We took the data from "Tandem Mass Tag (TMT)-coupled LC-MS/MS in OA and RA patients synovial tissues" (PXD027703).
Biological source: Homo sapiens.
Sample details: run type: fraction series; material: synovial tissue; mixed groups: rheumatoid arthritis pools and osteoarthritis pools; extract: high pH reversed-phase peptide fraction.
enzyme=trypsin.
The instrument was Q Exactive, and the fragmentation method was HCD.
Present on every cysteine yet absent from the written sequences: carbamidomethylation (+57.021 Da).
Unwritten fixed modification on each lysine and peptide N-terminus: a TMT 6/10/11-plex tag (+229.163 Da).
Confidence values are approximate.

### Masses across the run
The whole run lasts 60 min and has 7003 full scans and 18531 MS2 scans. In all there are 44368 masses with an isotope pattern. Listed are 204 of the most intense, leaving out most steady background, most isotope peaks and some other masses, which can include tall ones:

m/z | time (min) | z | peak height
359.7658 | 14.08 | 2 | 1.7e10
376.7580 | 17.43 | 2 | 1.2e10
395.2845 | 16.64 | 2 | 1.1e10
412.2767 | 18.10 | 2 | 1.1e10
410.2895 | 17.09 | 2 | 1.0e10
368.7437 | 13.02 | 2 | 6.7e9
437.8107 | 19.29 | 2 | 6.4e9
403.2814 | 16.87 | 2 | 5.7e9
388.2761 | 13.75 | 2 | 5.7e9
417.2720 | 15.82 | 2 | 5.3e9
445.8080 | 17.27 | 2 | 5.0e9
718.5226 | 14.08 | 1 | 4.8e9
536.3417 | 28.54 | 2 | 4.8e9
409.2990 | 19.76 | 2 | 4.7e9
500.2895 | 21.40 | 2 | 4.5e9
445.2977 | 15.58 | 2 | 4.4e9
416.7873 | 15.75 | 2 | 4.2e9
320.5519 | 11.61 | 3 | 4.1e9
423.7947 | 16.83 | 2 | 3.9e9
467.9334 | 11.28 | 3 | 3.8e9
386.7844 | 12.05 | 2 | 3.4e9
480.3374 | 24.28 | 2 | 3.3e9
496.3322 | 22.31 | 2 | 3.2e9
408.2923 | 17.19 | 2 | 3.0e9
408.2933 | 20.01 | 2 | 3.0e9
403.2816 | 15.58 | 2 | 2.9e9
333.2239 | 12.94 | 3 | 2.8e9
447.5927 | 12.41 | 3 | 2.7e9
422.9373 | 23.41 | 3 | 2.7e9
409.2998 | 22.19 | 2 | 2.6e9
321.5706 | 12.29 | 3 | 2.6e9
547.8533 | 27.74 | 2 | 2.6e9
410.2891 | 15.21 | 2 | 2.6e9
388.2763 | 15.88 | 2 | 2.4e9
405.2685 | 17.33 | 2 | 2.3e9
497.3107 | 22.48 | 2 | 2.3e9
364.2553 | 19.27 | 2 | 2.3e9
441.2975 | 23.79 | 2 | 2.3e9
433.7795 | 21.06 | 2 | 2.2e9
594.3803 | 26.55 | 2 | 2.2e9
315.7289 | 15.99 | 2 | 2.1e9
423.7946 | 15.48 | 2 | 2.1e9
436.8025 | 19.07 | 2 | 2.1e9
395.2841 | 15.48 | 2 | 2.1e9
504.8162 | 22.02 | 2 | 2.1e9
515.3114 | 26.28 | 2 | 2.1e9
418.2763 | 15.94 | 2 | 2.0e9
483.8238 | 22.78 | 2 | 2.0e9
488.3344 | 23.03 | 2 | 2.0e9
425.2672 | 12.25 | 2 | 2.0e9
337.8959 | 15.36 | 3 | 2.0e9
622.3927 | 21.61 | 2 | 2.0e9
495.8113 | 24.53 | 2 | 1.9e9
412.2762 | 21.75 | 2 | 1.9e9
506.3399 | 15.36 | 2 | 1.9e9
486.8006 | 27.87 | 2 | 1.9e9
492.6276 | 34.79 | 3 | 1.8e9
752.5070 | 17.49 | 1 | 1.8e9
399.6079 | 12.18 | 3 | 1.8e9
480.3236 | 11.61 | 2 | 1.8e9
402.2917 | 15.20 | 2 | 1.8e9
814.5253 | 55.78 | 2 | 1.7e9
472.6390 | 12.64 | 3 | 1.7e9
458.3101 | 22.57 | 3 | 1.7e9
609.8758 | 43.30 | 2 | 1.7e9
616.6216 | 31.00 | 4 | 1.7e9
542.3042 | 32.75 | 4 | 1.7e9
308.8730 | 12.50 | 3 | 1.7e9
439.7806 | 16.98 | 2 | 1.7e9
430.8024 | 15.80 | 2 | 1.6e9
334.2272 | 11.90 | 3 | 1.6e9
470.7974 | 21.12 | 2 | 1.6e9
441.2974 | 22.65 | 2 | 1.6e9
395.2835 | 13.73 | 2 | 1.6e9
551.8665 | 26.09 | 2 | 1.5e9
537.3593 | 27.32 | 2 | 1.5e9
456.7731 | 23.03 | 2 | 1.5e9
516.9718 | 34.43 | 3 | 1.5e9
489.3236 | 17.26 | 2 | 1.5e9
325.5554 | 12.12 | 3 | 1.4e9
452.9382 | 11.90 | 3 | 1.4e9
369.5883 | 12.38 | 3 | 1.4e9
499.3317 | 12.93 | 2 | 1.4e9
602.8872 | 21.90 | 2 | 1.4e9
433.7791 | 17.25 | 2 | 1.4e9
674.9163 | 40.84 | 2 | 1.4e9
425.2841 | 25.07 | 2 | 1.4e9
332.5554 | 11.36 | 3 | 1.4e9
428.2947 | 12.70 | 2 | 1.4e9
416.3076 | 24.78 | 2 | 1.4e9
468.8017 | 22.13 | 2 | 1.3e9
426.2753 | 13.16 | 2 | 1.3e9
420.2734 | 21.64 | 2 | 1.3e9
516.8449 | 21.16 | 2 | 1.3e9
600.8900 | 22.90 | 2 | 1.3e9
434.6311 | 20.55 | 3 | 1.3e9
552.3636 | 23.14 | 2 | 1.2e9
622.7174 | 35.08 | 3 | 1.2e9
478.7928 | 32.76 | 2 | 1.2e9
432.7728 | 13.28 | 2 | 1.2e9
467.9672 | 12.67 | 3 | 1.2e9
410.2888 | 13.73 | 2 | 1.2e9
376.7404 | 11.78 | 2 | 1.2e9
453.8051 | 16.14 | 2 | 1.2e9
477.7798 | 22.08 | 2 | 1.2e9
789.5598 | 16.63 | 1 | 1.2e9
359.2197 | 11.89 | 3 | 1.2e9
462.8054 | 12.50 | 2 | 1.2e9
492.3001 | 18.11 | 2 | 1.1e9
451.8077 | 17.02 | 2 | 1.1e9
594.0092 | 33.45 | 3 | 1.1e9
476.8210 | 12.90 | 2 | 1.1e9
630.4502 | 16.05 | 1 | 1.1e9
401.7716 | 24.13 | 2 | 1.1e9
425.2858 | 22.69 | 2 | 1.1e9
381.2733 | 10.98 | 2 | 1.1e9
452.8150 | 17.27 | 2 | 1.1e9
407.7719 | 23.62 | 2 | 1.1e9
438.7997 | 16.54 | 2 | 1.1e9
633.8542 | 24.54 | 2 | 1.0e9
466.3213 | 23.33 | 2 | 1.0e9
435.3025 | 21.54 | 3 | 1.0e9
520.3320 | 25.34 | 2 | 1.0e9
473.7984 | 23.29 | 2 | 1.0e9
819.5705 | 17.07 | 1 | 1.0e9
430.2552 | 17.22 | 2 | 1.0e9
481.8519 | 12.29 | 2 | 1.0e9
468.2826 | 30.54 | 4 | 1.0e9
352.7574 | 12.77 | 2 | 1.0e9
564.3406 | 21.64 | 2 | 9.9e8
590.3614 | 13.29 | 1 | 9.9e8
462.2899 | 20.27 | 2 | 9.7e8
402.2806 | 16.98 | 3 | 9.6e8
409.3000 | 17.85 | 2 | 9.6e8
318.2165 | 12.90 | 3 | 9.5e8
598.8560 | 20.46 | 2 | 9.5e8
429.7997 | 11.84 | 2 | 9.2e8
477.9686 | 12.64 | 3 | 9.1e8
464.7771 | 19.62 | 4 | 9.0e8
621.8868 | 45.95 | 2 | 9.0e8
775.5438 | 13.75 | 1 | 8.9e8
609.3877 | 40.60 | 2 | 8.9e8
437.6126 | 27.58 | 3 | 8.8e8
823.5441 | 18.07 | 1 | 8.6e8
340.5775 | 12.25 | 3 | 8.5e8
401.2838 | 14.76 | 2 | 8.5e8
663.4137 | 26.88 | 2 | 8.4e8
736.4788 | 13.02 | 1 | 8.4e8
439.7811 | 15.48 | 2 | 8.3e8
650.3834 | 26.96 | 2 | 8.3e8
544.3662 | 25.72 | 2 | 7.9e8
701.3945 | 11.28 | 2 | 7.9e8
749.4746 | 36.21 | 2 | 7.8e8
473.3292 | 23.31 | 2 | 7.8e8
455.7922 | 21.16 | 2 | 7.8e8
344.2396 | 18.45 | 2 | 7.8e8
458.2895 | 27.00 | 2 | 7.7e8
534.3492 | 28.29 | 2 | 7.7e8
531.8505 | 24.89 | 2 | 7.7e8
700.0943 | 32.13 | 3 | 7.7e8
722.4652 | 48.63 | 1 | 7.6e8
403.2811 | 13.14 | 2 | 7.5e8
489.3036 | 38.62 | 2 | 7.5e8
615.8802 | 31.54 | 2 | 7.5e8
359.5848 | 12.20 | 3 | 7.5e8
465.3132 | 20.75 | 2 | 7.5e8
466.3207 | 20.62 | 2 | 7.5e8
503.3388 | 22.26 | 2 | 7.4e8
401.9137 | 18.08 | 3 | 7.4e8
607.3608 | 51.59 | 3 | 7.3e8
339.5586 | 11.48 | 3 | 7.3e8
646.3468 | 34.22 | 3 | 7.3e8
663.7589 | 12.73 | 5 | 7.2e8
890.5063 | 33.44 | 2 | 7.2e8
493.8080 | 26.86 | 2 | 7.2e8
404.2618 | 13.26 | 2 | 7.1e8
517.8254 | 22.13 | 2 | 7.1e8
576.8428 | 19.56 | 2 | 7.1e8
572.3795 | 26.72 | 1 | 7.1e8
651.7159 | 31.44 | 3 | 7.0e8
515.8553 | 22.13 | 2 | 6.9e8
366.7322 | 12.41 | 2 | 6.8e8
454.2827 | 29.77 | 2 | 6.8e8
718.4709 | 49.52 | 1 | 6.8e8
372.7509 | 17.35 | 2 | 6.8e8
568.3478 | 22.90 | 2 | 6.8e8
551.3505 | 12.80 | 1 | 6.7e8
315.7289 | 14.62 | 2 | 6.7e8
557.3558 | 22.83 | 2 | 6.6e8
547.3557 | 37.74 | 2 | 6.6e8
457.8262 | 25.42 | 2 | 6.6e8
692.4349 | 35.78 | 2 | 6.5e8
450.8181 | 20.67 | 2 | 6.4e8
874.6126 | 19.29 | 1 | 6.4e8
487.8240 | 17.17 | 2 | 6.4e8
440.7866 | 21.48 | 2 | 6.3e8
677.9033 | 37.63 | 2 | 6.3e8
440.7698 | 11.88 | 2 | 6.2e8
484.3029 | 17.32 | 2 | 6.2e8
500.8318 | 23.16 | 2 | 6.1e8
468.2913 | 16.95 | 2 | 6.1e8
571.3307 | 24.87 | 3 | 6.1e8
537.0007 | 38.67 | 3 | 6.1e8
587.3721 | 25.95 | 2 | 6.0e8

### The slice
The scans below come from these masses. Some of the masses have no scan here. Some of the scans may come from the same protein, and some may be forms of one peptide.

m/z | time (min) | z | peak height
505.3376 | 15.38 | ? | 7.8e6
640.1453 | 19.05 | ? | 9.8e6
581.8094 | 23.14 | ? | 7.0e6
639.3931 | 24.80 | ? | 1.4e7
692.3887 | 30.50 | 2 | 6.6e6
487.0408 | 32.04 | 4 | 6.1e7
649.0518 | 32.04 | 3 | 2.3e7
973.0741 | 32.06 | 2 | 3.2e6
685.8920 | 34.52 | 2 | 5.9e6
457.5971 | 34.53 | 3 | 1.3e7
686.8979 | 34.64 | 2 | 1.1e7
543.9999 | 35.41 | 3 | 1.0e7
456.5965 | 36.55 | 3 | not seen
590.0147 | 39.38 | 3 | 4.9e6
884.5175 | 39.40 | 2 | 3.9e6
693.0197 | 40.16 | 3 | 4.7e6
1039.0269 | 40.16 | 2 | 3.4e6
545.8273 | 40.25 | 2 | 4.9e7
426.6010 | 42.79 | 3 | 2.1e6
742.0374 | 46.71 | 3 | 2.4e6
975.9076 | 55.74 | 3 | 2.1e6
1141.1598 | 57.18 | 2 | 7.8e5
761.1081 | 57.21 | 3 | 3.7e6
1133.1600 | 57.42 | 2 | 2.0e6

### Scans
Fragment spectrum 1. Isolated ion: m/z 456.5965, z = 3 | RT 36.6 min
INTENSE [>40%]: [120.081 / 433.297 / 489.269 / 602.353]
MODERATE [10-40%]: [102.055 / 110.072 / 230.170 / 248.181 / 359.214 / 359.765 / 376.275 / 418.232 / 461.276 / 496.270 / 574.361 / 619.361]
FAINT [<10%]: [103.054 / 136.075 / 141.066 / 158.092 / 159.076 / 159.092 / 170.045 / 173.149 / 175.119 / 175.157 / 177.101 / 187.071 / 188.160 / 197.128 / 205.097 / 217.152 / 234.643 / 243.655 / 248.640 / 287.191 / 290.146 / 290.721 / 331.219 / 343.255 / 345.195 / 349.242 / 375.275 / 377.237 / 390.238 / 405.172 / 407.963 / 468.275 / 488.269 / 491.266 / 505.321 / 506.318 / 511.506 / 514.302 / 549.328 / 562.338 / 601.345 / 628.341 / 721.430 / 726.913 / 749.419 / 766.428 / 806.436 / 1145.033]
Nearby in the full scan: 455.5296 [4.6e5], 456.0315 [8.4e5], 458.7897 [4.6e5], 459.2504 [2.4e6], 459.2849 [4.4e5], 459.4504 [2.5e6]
Possible peptides:
1. GMALFGEGK: 99%
Source protein: Apolipoprotein B-100 (APOB, P04114)
Peak assignments: 102.055 = imm E, 120.081 = imm F, 159.076 = internal GE-CO, 177.101 = internal FG-CO, 187.071 = internal GE, 205.097 = internal FG, 217.152 = y2²⁺, 230.170 = whole tag, 287.191 = b1, 376.275 = y1, 390.238 = a2, 418.232 = b2, 433.297 = y2, 461.276 = a3, 489.269 = b3, 562.338 = y3, 574.361 = a4, 601.345 = y4-H2O, 602.353 = b4, 619.361 = y4, 721.430 = a5, 749.419 = b5, 766.428 = y5, 806.436 = b6

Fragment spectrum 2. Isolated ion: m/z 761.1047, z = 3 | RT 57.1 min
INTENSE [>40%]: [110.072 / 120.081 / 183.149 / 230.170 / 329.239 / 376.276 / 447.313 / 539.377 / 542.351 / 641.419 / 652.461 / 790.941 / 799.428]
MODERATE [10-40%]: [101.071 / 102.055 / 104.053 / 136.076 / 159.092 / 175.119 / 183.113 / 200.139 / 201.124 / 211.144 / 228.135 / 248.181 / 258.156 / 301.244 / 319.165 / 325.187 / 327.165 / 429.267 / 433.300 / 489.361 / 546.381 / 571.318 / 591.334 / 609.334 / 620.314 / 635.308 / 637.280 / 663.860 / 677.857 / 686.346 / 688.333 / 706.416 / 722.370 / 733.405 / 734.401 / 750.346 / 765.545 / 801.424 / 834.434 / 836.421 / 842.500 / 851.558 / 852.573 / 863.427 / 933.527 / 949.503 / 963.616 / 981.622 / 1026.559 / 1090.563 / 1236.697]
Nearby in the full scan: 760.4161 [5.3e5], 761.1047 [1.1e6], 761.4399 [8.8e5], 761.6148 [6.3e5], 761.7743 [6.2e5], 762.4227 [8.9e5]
Possible peptides:
1. VPLLLSEPINIIDALEM(+15.99)R: 99%
Source protein: Apolipoprotein B-100 (APOB, P04114)
Peak assignments: 102.055 = imm E, 104.053 = imm M, 175.119 = y1, 230.170 = whole tag, 258.156 = y2-CH4SO, 301.244 = a1, 325.187 = internal PIN, 329.239 = b1, 539.377 = b3, 571.318 = y5-CH4SO, 652.461 = b4, 686.346 = y6-CH4SO, 750.346 = y6, 765.545 = b5, 799.428 = y7-CH4SO, 852.573 = b6, 863.427 = y7, 963.616 = b7-H2O, 981.622 = b7, 1026.559 = y9-CH4SO, 1090.563 = y9, 1236.697 = y11-CH4SO

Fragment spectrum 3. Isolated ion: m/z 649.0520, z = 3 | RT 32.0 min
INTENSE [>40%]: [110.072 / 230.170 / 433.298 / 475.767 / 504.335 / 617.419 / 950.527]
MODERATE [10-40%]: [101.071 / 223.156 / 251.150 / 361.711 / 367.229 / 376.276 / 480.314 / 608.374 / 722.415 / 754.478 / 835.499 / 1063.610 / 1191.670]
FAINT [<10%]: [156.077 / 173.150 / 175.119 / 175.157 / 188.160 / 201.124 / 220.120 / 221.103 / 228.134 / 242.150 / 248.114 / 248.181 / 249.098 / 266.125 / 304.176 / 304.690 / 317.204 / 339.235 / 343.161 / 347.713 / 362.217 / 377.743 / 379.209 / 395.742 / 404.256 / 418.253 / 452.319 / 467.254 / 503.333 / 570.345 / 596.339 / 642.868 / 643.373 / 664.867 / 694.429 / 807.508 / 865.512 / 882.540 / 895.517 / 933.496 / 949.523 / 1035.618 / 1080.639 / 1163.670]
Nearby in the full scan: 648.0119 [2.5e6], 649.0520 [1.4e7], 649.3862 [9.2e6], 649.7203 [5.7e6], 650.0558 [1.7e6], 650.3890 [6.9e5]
Possible peptides:
1. HIQNIDIQHLAGK: 99%
Source protein: Apolipoprotein B-100 (APOB, P04114)
Peak assignments: 101.071 = imm Q, 110.072 = imm H, 223.156 = internal HL-CO, 228.134 = internal NI, 230.170 = whole tag, 242.150 = internal IQ, 251.150 = internal HL, 266.125 = internal QH, 304.690 = b3²⁺, 339.235 = a1, 343.161 = internal NID, 361.711 = b4²⁺, 367.229 = b1, 376.276 = y1, 377.743 = y5²⁺, 379.209 = internal IQH, 418.253 = b5²⁺, 433.298 = y2, 452.319 = a2, 467.254 = b6-NH3²⁺, 475.767 = b6²⁺, 480.314 = b2, 504.335 = y3, 596.339 = b8²⁺, 608.374 = b3, 617.419 = y4, 643.373 = prec-NH3³⁺, 664.867 = b9²⁺, 722.415 = b4, 754.478 = y5, 807.508 = a5, 835.499 = b5, 865.512 = y6-NH3, 882.540 = y6, 933.496 = b6-NH3, 950.527 = b6, 1035.618 = a7, 1063.610 = b7, 1163.670 = a8, 1191.670 = b8

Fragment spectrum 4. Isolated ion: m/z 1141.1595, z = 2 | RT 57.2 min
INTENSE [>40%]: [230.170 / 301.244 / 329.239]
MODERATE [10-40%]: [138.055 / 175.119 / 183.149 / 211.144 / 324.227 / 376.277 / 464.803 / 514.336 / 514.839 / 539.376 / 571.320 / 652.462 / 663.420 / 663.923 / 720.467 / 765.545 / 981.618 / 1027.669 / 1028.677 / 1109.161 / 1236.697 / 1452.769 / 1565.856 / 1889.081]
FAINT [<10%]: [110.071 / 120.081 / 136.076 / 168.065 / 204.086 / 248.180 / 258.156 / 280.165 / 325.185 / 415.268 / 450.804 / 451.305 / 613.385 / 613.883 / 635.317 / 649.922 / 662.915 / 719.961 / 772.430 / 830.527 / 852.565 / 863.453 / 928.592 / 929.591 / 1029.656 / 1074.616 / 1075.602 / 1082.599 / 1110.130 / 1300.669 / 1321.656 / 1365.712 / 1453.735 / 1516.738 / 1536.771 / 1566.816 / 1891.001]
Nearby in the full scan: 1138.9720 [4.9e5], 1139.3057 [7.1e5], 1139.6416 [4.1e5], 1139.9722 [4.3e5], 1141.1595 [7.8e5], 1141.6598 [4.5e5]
Same neutral mass as scan 2, at another charge and at about the same time. The peaks in common include that scan's b1, b3, b4, b5, b6, b7 and y1.
Possible peptides:
1. VPLLLSEPINIIDALEM(+15.99)R: 90%
Source protein: Apolipoprotein B-100 (APOB, P04114)
Peak assignments: 175.119 = y1, 230.170 = whole tag, 258.156 = y2-CH4SO, 301.244 = a1, 324.227 = internal PLL, 325.185 = internal PIN, 329.239 = b1, 539.376 = b3, 571.320 = y5-CH4SO, 635.317 = y5, 652.462 = b4, 765.545 = b5, 852.565 = b6, 863.453 = y15-NH3²⁺, 981.618 = b7, 1109.161 = prec-CH4SO²⁺, 1236.697 = y11-CH4SO, 1452.769 = y13-CH4SO, 1565.856 = y14-CH4SO, 1889.081 = y17-CH4SO

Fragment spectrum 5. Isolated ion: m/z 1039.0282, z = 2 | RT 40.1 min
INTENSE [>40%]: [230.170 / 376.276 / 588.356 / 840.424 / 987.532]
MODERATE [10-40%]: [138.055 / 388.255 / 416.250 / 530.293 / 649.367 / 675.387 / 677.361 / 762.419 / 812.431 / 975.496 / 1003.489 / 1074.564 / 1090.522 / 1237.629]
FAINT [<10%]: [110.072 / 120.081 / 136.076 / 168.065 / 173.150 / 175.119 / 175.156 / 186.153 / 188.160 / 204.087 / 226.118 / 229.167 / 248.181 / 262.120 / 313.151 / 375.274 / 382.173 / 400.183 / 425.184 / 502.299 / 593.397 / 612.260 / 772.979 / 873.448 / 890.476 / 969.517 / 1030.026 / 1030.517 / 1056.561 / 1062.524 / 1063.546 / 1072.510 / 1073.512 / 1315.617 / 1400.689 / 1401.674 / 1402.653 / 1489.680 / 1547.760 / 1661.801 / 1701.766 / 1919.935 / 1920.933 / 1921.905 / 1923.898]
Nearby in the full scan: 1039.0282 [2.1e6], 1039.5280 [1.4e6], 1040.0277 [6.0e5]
Possible peptides:
1. WNFYYSPQSSPDK: 99%
Source protein: Apolipoprotein B-100 (APOB, P04114)
Peak assignments: 120.081 = imm F, 136.076 = imm Y, 226.118 = internal PQ, 230.170 = whole tag, 262.120 = internal NF, 313.151 = internal SPQ, 376.276 = y1, 388.255 = a1, 400.183 = internal SPQS, 416.250 = b1, 425.184 = internal NFY, 502.299 = a2, 530.293 = b2, 588.356 = y3, 612.260 = internal PQSSPD, 649.367 = a3, 675.387 = y4, 677.361 = b3, 762.419 = y5, 812.431 = a4, 840.424 = b4, 873.448 = y6-NH3, 890.476 = y6, 969.517 = y7-H2O, 975.496 = a5, 987.532 = y7, 1003.489 = b5, 1030.026 = prec-H2O²⁺, 1030.517 = prec-NH3²⁺, 1056.561 = y8-H2O, 1062.524 = a6, 1072.510 = b6-H2O, 1073.512 = b6-H2O M+1, 1074.564 = y8, 1090.522 = b6, 1237.629 = y9, 1400.689 = y10, 1402.653 = b9, 1547.760 = y11, 1661.801 = y12, 1701.766 = b12

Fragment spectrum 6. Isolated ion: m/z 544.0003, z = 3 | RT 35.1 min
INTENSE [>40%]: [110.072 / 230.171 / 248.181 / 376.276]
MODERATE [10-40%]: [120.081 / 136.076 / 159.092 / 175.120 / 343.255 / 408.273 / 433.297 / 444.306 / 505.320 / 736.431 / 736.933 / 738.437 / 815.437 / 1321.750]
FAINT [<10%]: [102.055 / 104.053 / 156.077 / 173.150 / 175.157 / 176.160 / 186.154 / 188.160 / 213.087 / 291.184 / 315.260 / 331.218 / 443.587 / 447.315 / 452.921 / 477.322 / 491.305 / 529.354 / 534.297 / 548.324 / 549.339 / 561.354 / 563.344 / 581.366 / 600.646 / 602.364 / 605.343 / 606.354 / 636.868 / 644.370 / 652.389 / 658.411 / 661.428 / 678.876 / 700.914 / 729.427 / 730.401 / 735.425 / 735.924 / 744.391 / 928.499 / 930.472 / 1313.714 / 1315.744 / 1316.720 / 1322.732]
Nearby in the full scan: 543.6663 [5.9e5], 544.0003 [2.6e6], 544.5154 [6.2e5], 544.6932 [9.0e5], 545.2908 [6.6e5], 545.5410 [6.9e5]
Possible peptides:
1. IKDYFEK: 80%
2. LKDYFEK: 15%
Source protein: Apolipoprotein B-100 (APOB, P04114) (or a close relative)
Peak assignments under the best match: 102.055 = imm E, 120.081 = imm F, 136.076 = imm Y, 230.171 = whole tag, 315.260 = a1, 343.255 = b1, 376.276 = y1, 408.273 = b3²⁺, 505.320 = y2, 563.344 = b5²⁺, 644.370 = y6²⁺, 652.389 = y3, 815.437 = y4, 930.472 = y5

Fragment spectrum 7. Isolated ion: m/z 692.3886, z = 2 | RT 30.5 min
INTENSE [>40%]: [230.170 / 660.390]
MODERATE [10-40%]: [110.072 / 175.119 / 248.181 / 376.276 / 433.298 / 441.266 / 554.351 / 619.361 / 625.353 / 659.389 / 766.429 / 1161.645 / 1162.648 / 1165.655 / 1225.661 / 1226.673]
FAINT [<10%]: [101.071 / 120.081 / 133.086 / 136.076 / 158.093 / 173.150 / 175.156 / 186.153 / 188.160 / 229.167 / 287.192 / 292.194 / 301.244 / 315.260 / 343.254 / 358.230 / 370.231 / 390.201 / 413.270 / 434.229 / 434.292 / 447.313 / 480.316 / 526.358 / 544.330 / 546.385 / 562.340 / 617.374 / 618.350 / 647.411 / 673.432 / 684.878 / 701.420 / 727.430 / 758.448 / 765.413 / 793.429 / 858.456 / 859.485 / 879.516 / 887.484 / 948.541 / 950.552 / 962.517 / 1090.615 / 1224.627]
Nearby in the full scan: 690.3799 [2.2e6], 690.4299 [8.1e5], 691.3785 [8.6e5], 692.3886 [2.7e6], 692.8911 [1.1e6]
Relative to scan 1, this peptide measures about 15.99 Da heavier. Shared peaks include scan 1's b1, y1, y2, y3, y4 and y5. Moved by the same mass: scan 1's b2 to 434.229, b4 to 618.350, b5 to 765.413.
Possible peptides:
1. GM(+15.99)ALFGEGK: 99%
Source protein: Apolipoprotein B-100 (APOB, P04114)
Peak assignments: 120.081 = imm F, 230.170 = whole tag, 287.192 = b1, 370.231 = b2-CH4SO, 376.276 = y1, 433.298 = y2, 434.229 = b2, 441.266 = b3-CH4SO, 544.330 = y3-H2O, 554.351 = b4-CH4SO, 562.340 = y3, 618.350 = b4, 619.361 = y4, 660.390 = prec-CH4SO²⁺, 701.420 = b5-CH4SO, 765.413 = b5, 766.429 = y5, 879.516 = y6, 887.484 = b7-CH4SO, 950.552 = y7

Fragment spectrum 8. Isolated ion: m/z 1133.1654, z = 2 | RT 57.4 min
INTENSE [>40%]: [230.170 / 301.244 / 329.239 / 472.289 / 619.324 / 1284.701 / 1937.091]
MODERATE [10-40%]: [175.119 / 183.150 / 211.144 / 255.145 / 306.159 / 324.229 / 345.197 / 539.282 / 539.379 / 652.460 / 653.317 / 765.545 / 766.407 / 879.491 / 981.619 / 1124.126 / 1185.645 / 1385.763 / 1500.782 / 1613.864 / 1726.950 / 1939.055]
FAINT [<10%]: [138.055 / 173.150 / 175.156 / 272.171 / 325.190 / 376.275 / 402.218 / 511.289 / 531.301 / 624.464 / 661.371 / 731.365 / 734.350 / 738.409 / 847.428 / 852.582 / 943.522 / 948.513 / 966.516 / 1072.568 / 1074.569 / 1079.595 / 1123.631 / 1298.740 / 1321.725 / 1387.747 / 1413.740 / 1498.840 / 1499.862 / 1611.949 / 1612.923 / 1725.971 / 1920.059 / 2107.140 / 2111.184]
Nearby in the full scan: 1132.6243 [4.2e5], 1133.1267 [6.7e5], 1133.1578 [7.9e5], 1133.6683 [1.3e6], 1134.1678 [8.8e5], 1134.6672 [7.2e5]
Compared with scan 2, the neutral mass is about 15.98 Da lighter. Shared peaks include scan 2's b1, b3, b4, b5, b6, b7 and y1. Shifted by that mass: scan 2's y9 to 1074.569.
Possible peptides:
1. VPLLLSEPINIIDALEMR: 90%
Source protein: Apolipoprotein B-100 (APOB, P04114)
Peak assignments: 175.119 = y1, 183.150 = internal PL-CO, 211.144 = internal PL, 230.170 = whole tag, 301.244 = a1, 306.159 = y2, 324.229 = internal PLL, 325.190 = internal PIN, 329.239 = b1, 539.379 = b3, 619.324 = y5, 624.464 = a4, 652.460 = b4, 734.350 = y6, 765.545 = b5, 847.428 = y7, 852.582 = b6, 981.619 = b7, 1074.569 = y9, 1284.701 = y11, 1413.740 = y12, 1500.782 = y13, 1613.864 = y14, 1726.950 = y15, 1920.059 = y17-NH3, 1937.091 = y17
Probable second peptide in the scan: DGHNLISLLEVLSGDSLPR (2+, m/z 1132.63): 272.171 = y2, 402.218 = b2, 472.289 = y4, 539.282 = b3, 653.317 = b4, 731.365 = y7, 766.407 = b5, 879.491 = b6, 943.522 = y9, 966.516 = b7, 1072.568 = y10, 1185.645 = y11, 1298.740 = y12, 1321.725 = b10, 1385.763 = y13, 1498.840 = y14, 1725.971 = y16

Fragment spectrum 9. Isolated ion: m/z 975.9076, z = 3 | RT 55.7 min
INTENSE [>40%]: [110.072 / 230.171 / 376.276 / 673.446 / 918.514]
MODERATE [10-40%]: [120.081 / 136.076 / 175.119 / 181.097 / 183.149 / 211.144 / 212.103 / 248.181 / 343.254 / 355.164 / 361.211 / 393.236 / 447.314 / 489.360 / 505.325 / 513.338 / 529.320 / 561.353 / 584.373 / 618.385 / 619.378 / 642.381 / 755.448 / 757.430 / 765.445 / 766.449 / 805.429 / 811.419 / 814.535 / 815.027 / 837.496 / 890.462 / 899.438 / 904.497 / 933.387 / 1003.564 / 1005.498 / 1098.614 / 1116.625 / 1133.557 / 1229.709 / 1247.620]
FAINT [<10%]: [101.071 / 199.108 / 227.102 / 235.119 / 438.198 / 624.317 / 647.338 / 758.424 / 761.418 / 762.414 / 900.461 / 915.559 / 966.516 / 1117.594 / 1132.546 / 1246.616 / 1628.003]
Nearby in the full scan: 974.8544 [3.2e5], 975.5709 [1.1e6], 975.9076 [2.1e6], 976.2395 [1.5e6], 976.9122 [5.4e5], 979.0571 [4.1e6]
Possible peptides:
1. IADFELPTIIVPEQTIEIPSIK selected as M+1: 90%
Source protein: Apolipoprotein B-100 (APOB, P04114)
Peak assignments: 101.071 = imm Q, 120.081 = imm F, 230.171 = whole tag, 343.254 = b1, 355.164 = internal PEQ, 376.276 = y1, 489.360 = y2, 529.320 = b3, 673.446 = y4, 805.429 = b5, 918.514 = b6, 1098.614 = b8-H2O, 1229.709 = b9

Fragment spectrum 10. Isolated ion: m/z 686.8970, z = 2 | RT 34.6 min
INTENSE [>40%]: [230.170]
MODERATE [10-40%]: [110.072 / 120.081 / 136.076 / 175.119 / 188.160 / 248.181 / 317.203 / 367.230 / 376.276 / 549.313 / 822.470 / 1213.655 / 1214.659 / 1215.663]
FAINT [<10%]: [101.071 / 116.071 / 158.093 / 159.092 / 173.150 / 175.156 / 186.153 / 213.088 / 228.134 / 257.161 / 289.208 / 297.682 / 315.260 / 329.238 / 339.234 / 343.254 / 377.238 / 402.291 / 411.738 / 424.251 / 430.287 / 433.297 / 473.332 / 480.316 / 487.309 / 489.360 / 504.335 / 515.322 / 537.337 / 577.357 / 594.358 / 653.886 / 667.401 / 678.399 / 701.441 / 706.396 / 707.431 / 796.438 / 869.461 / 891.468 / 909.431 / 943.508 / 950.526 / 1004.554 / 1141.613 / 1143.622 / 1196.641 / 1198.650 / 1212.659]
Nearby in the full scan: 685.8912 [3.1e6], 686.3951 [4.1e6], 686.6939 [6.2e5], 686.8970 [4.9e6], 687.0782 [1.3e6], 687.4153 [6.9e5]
Possible peptides:
1. HINIDQFVR selected as M+2: 99%
Source protein: Apolipoprotein B-100 (APOB, P04114)
Peak assignments: 101.071 = imm Q, 110.072 = imm H, 120.081 = imm F, 158.093 = y1-NH3, 175.119 = y1, 230.170 = whole tag, 257.161 = y2-NH3, 339.234 = a1, 367.230 = b1, 411.738 = b5²⁺, 480.316 = b2, 549.313 = y4, 594.358 = b3, 822.470 = b5, 891.468 = y7, 950.526 = b6, 1004.554 = y8

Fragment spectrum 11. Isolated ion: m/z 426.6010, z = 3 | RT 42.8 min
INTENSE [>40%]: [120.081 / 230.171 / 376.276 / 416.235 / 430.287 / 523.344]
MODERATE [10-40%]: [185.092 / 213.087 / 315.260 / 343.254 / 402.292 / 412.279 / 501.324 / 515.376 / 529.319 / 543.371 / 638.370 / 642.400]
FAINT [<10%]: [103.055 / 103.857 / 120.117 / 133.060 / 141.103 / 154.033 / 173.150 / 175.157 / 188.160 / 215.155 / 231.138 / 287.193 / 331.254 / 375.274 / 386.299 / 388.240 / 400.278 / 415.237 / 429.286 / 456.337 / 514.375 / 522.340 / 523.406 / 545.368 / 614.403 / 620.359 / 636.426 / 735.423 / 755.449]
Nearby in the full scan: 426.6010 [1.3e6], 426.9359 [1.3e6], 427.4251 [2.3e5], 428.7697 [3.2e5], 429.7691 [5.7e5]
Possible peptides:
1. LSLPDFK: 99%
Source protein: Apolipoprotein B-100 (APOB, P04114)
Peak assignments: 120.081 = imm F, 185.092 = internal PD-CO, 213.087 = internal PD, 230.171 = whole tag, 315.260 = a1, 343.254 = b1, 376.276 = y1, 402.292 = a2, 412.279 = b2-H2O, 430.287 = b2, 515.376 = a3, 523.344 = y2, 543.371 = b3, 620.359 = y3-H2O, 638.370 = y3, 735.423 = y4, 755.449 = b5

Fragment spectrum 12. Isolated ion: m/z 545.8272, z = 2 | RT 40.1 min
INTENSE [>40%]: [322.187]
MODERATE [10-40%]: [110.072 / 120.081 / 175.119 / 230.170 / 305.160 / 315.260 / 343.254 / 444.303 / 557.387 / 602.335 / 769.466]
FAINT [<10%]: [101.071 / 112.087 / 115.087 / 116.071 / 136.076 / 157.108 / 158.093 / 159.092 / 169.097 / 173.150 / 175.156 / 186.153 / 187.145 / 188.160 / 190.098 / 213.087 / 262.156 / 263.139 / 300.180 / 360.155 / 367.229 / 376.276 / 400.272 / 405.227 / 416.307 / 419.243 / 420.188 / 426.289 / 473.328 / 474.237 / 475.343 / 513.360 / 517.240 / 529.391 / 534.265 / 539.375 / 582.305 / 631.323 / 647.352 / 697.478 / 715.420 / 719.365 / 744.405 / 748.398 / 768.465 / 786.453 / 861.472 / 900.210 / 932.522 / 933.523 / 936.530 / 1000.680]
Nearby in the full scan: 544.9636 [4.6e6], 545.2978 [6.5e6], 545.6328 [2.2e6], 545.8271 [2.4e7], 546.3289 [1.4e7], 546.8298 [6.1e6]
Possible peptides:
1. ITLPDFR: 98%
Source protein: Apolipoprotein B-100 (APOB, P04114)
Peak assignments: 112.087 = imm R-NH3, 120.081 = imm F, 157.108 = y1-H2O, 158.093 = y1-NH3, 175.119 = y1, 213.087 = internal PD, 230.170 = whole tag, 305.160 = y2-NH3, 315.260 = a1, 322.187 = y2, 343.254 = b1, 360.155 = internal PDF, 416.307 = a2, 420.188 = y3-NH3, 426.289 = b2-H2O, 444.303 = b2, 517.240 = y4-NH3, 529.391 = a3, 534.265 = y4, 539.375 = b3-H2O, 557.387 = b3, 647.352 = y5, 748.398 = y6, 769.466 = b5

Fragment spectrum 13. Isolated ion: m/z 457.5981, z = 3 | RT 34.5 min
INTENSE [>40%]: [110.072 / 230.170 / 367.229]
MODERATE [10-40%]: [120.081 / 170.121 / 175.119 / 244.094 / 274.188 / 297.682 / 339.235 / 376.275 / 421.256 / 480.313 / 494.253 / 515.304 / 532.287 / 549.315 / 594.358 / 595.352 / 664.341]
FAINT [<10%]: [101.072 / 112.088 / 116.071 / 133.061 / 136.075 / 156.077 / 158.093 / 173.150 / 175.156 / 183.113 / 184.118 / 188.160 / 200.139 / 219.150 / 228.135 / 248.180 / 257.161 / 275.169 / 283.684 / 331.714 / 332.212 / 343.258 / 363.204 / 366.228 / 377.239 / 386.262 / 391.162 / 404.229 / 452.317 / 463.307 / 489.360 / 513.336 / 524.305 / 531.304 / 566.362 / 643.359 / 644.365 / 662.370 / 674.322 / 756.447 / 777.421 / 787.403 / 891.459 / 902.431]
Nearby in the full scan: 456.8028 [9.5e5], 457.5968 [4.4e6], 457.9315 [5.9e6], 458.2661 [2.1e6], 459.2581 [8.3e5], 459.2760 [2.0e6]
Possible peptides:
1. HINIDQFVR: 99%
Source protein: Apolipoprotein B-100 (APOB, P04114)
Peak assignments: 101.072 = imm Q, 110.072 = imm H, 112.088 = imm R-NH3, 120.081 = imm F, 158.093 = y1-NH3, 175.119 = y1, 184.118 = b1²⁺, 200.139 = internal IN-CO, 228.135 = internal IN, 230.170 = whole tag, 244.094 = internal DQ, 257.161 = y2-NH3, 274.188 = y2, 297.682 = b3²⁺, 339.235 = a1, 367.229 = b1, 391.162 = internal DQF, 404.229 = y3-NH3, 421.256 = y3, 452.317 = a2, 480.313 = b2, 531.304 = y4-H2O, 532.287 = y4-NH3, 549.315 = y4, 566.362 = a3, 594.358 = b3, 664.341 = y5, 777.421 = y6

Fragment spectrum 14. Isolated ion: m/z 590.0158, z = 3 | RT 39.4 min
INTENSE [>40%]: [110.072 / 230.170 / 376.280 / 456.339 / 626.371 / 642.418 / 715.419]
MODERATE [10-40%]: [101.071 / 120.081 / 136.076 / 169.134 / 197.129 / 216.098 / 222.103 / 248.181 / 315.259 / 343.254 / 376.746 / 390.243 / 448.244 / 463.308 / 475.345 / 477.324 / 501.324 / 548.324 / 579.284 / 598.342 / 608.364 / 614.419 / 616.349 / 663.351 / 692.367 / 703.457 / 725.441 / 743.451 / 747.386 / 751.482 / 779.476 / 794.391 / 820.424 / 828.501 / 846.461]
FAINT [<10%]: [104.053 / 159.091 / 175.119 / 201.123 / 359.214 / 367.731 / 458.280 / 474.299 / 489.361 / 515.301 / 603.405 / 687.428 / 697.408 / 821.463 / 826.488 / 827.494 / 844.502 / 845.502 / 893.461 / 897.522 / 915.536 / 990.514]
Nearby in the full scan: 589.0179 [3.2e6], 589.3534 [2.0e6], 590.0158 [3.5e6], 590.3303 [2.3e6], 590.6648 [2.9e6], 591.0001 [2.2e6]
Possible peptides:
1. EVGTVLSQVYSK: 99%
Source protein: Apolipoprotein B-100 (APOB, P04114)
Peak assignments: 101.071 = imm Q, 136.076 = imm Y, 230.170 = whole tag, 359.214 = b1, 376.280 = y1, 458.280 = b2, 463.308 = y2, 515.301 = b3, 598.342 = b4-H2O, 608.364 = y3-H2O, 616.349 = b4, 626.371 = y3, 687.428 = a5, 697.408 = b5-H2O, 715.419 = b5, 725.441 = y4, 828.501 = b6, 897.522 = b7-H2O, 915.536 = b7

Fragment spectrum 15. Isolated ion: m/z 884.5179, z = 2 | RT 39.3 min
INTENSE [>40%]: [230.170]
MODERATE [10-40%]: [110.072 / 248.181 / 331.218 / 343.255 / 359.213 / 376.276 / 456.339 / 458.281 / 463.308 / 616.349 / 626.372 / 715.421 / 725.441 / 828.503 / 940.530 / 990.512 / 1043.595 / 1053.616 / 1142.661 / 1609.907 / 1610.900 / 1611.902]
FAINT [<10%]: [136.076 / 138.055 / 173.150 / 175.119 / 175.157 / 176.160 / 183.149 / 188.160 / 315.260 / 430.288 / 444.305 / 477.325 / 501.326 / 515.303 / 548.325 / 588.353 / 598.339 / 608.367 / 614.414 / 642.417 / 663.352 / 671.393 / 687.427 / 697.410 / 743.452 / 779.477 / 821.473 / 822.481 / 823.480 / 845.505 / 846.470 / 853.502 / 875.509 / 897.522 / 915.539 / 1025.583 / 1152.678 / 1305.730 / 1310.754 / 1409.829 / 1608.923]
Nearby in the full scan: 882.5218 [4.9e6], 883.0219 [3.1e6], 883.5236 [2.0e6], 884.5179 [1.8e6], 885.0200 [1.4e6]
The same neutral mass as scan 14, in a different charge state and at about the same time. The peaks in common include that scan's b4, b5, b6, b7, y1, y2, y3 and y4.
Possible peptides:
1. EVGTVLSQVYSK: 99%
Source protein: Apolipoprotein B-100 (APOB, P04114)
Peak assignments: 136.076 = imm Y, 230.170 = whole tag, 331.218 = a1, 359.213 = b1, 376.276 = y1, 430.288 = a2, 458.281 = b2, 463.308 = y2, 515.303 = b3, 588.353 = a4, 598.339 = b4-H2O, 608.367 = y3-H2O, 616.349 = b4, 626.372 = y3, 687.427 = a5, 697.410 = b5-H2O, 715.421 = b5, 725.441 = y4, 828.503 = b6, 853.502 = y5, 875.509 = prec-H2O²⁺, 897.522 = b7-H2O, 915.539 = b7, 940.530 = y6, 1025.583 = b8-H2O, 1043.595 = b8, 1053.616 = y7, 1142.661 = b9, 1152.678 = y8, 1305.730 = b10, 1310.754 = y10, 1409.829 = y11

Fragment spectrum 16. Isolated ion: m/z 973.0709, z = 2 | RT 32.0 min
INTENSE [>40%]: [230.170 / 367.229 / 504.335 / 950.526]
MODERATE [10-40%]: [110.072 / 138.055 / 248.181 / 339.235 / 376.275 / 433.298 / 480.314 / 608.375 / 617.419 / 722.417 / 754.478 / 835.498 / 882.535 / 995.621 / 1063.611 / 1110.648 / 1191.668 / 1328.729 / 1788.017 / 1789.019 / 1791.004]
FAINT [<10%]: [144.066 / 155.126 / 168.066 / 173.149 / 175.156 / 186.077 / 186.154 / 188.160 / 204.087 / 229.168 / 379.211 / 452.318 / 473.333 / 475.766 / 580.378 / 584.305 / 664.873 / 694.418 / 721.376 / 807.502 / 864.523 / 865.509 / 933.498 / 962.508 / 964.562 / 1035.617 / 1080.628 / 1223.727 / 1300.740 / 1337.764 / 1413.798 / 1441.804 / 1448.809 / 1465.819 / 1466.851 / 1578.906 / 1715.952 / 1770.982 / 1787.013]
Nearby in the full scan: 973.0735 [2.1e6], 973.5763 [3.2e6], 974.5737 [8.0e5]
The same neutral mass as scan 3, in a different charge state and at about the same time. Recurring here: that scan's b8, b9²⁺, y1, y2, y3, y4, y5 and y6.
Possible peptides:
1. HIQNIDIQHLAGK: 99%
Source protein: Apolipoprotein B-100 (APOB, P04114)
Peak assignments: 110.072 = imm H, 230.170 = whole tag, 339.235 = a1, 367.229 = b1, 376.275 = y1, 379.211 = internal IQH, 433.298 = y2, 452.318 = a2, 475.766 = b6²⁺, 480.314 = b2, 504.335 = y3, 580.378 = a3, 608.375 = b3, 617.419 = y4, 664.873 = b9²⁺, 694.418 = a4, 722.417 = b4, 754.478 = y5, 807.502 = a5, 835.498 = b5, 865.509 = y6-NH3, 882.535 = y6, 933.498 = b6-NH3, 950.526 = b6, 964.562 = prec-NH3²⁺, 995.621 = y7, 1035.617 = a7, 1063.611 = b7, 1110.648 = y8, 1191.668 = b8, 1223.727 = y9, 1300.740 = a9, 1328.729 = b9, 1337.764 = y10, 1441.804 = b10, 1448.809 = y11-NH3, 1578.906 = y12

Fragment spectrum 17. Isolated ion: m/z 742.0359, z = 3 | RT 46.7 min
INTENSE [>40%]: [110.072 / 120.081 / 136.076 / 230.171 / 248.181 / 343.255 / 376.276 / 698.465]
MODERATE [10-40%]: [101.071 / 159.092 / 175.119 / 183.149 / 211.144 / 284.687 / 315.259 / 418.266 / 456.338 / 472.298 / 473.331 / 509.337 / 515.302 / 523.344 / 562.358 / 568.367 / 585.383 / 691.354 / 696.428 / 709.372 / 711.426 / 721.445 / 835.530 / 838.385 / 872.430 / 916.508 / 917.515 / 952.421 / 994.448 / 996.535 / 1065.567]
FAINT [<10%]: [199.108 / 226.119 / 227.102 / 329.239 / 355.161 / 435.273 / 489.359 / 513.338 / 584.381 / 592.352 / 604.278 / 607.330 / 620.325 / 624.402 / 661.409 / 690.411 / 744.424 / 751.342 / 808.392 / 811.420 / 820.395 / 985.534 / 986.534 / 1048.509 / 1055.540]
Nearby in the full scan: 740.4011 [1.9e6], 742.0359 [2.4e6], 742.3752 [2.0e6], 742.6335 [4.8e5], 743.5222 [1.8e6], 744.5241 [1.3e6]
Possible peptides:
1. LPQQANDYLNSFNWER: 99%
Source protein: Apolipoprotein B-100 (APOB, P04114)
Peak assignments: 101.071 = imm Q, 120.081 = imm F, 136.076 = imm Y, 159.092 = imm W, 175.119 = y1, 230.171 = whole tag, 315.259 = a1, 343.255 = b1, 568.367 = b3, 604.278 = y4, 696.428 = b4, 751.342 = y5, 838.385 = y6, 952.421 = y7, 996.535 = b7

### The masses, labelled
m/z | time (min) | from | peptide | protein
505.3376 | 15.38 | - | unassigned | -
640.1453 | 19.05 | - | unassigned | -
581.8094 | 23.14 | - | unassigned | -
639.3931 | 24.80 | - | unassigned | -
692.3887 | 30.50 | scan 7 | GM(+15.99)ALFGEGK | APOB
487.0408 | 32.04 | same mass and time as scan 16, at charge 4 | HIQNIDIQHLAGK | APOB
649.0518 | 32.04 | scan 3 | HIQNIDIQHLAGK | APOB
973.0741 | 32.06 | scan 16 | HIQNIDIQHLAGK | APOB
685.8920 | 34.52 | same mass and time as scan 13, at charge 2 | HINIDQFVR | APOB
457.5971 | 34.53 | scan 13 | HINIDQFVR | APOB
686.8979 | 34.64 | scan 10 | HINIDQFVR selected as M+2 | APOB
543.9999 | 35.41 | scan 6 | IKDYFEK (I or L uncertain) | APOB (or a close relative)
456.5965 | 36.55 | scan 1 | GMALFGEGK | APOB
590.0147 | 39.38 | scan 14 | EVGTVLSQVYSK | APOB
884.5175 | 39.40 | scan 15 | EVGTVLSQVYSK | APOB
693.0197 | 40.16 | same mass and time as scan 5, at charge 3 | WNFYYSPQSSPDK | APOB
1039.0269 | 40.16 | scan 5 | WNFYYSPQSSPDK | APOB
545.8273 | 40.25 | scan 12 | ITLPDFR | APOB
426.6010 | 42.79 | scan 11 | LSLPDFK | APOB
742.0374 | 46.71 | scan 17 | LPQQANDYLNSFNWER | APOB
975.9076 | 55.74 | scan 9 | IADFELPTIIVPEQTIEIPSIK selected as M+1 | APOB
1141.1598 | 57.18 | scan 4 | VPLLLSEPINIIDALEM(+15.99)R | APOB
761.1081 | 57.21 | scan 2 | VPLLLSEPINIIDALEM(+15.99)R | APOB
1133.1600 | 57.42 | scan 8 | VPLLLSEPINIIDALEMR | APOB

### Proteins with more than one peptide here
- Scans 1, 2, 3, 4, 5, 6, 7, 8, 9, 10, 11, 12, 13, 14, 15, 16 and 17: 11 peptides of Apolipoprotein B-100 (APOB, P04114). These scans cover residues 2026-2043, 2101-2109, 2118-2133, 2272-2284, 2386-2392, 2706-2712, 3006-3014, 3315-3321, 3847-3868, 4022-4034 and 4223-4234 of its 4563 residues. 1 of the peptides could also come from a close relative.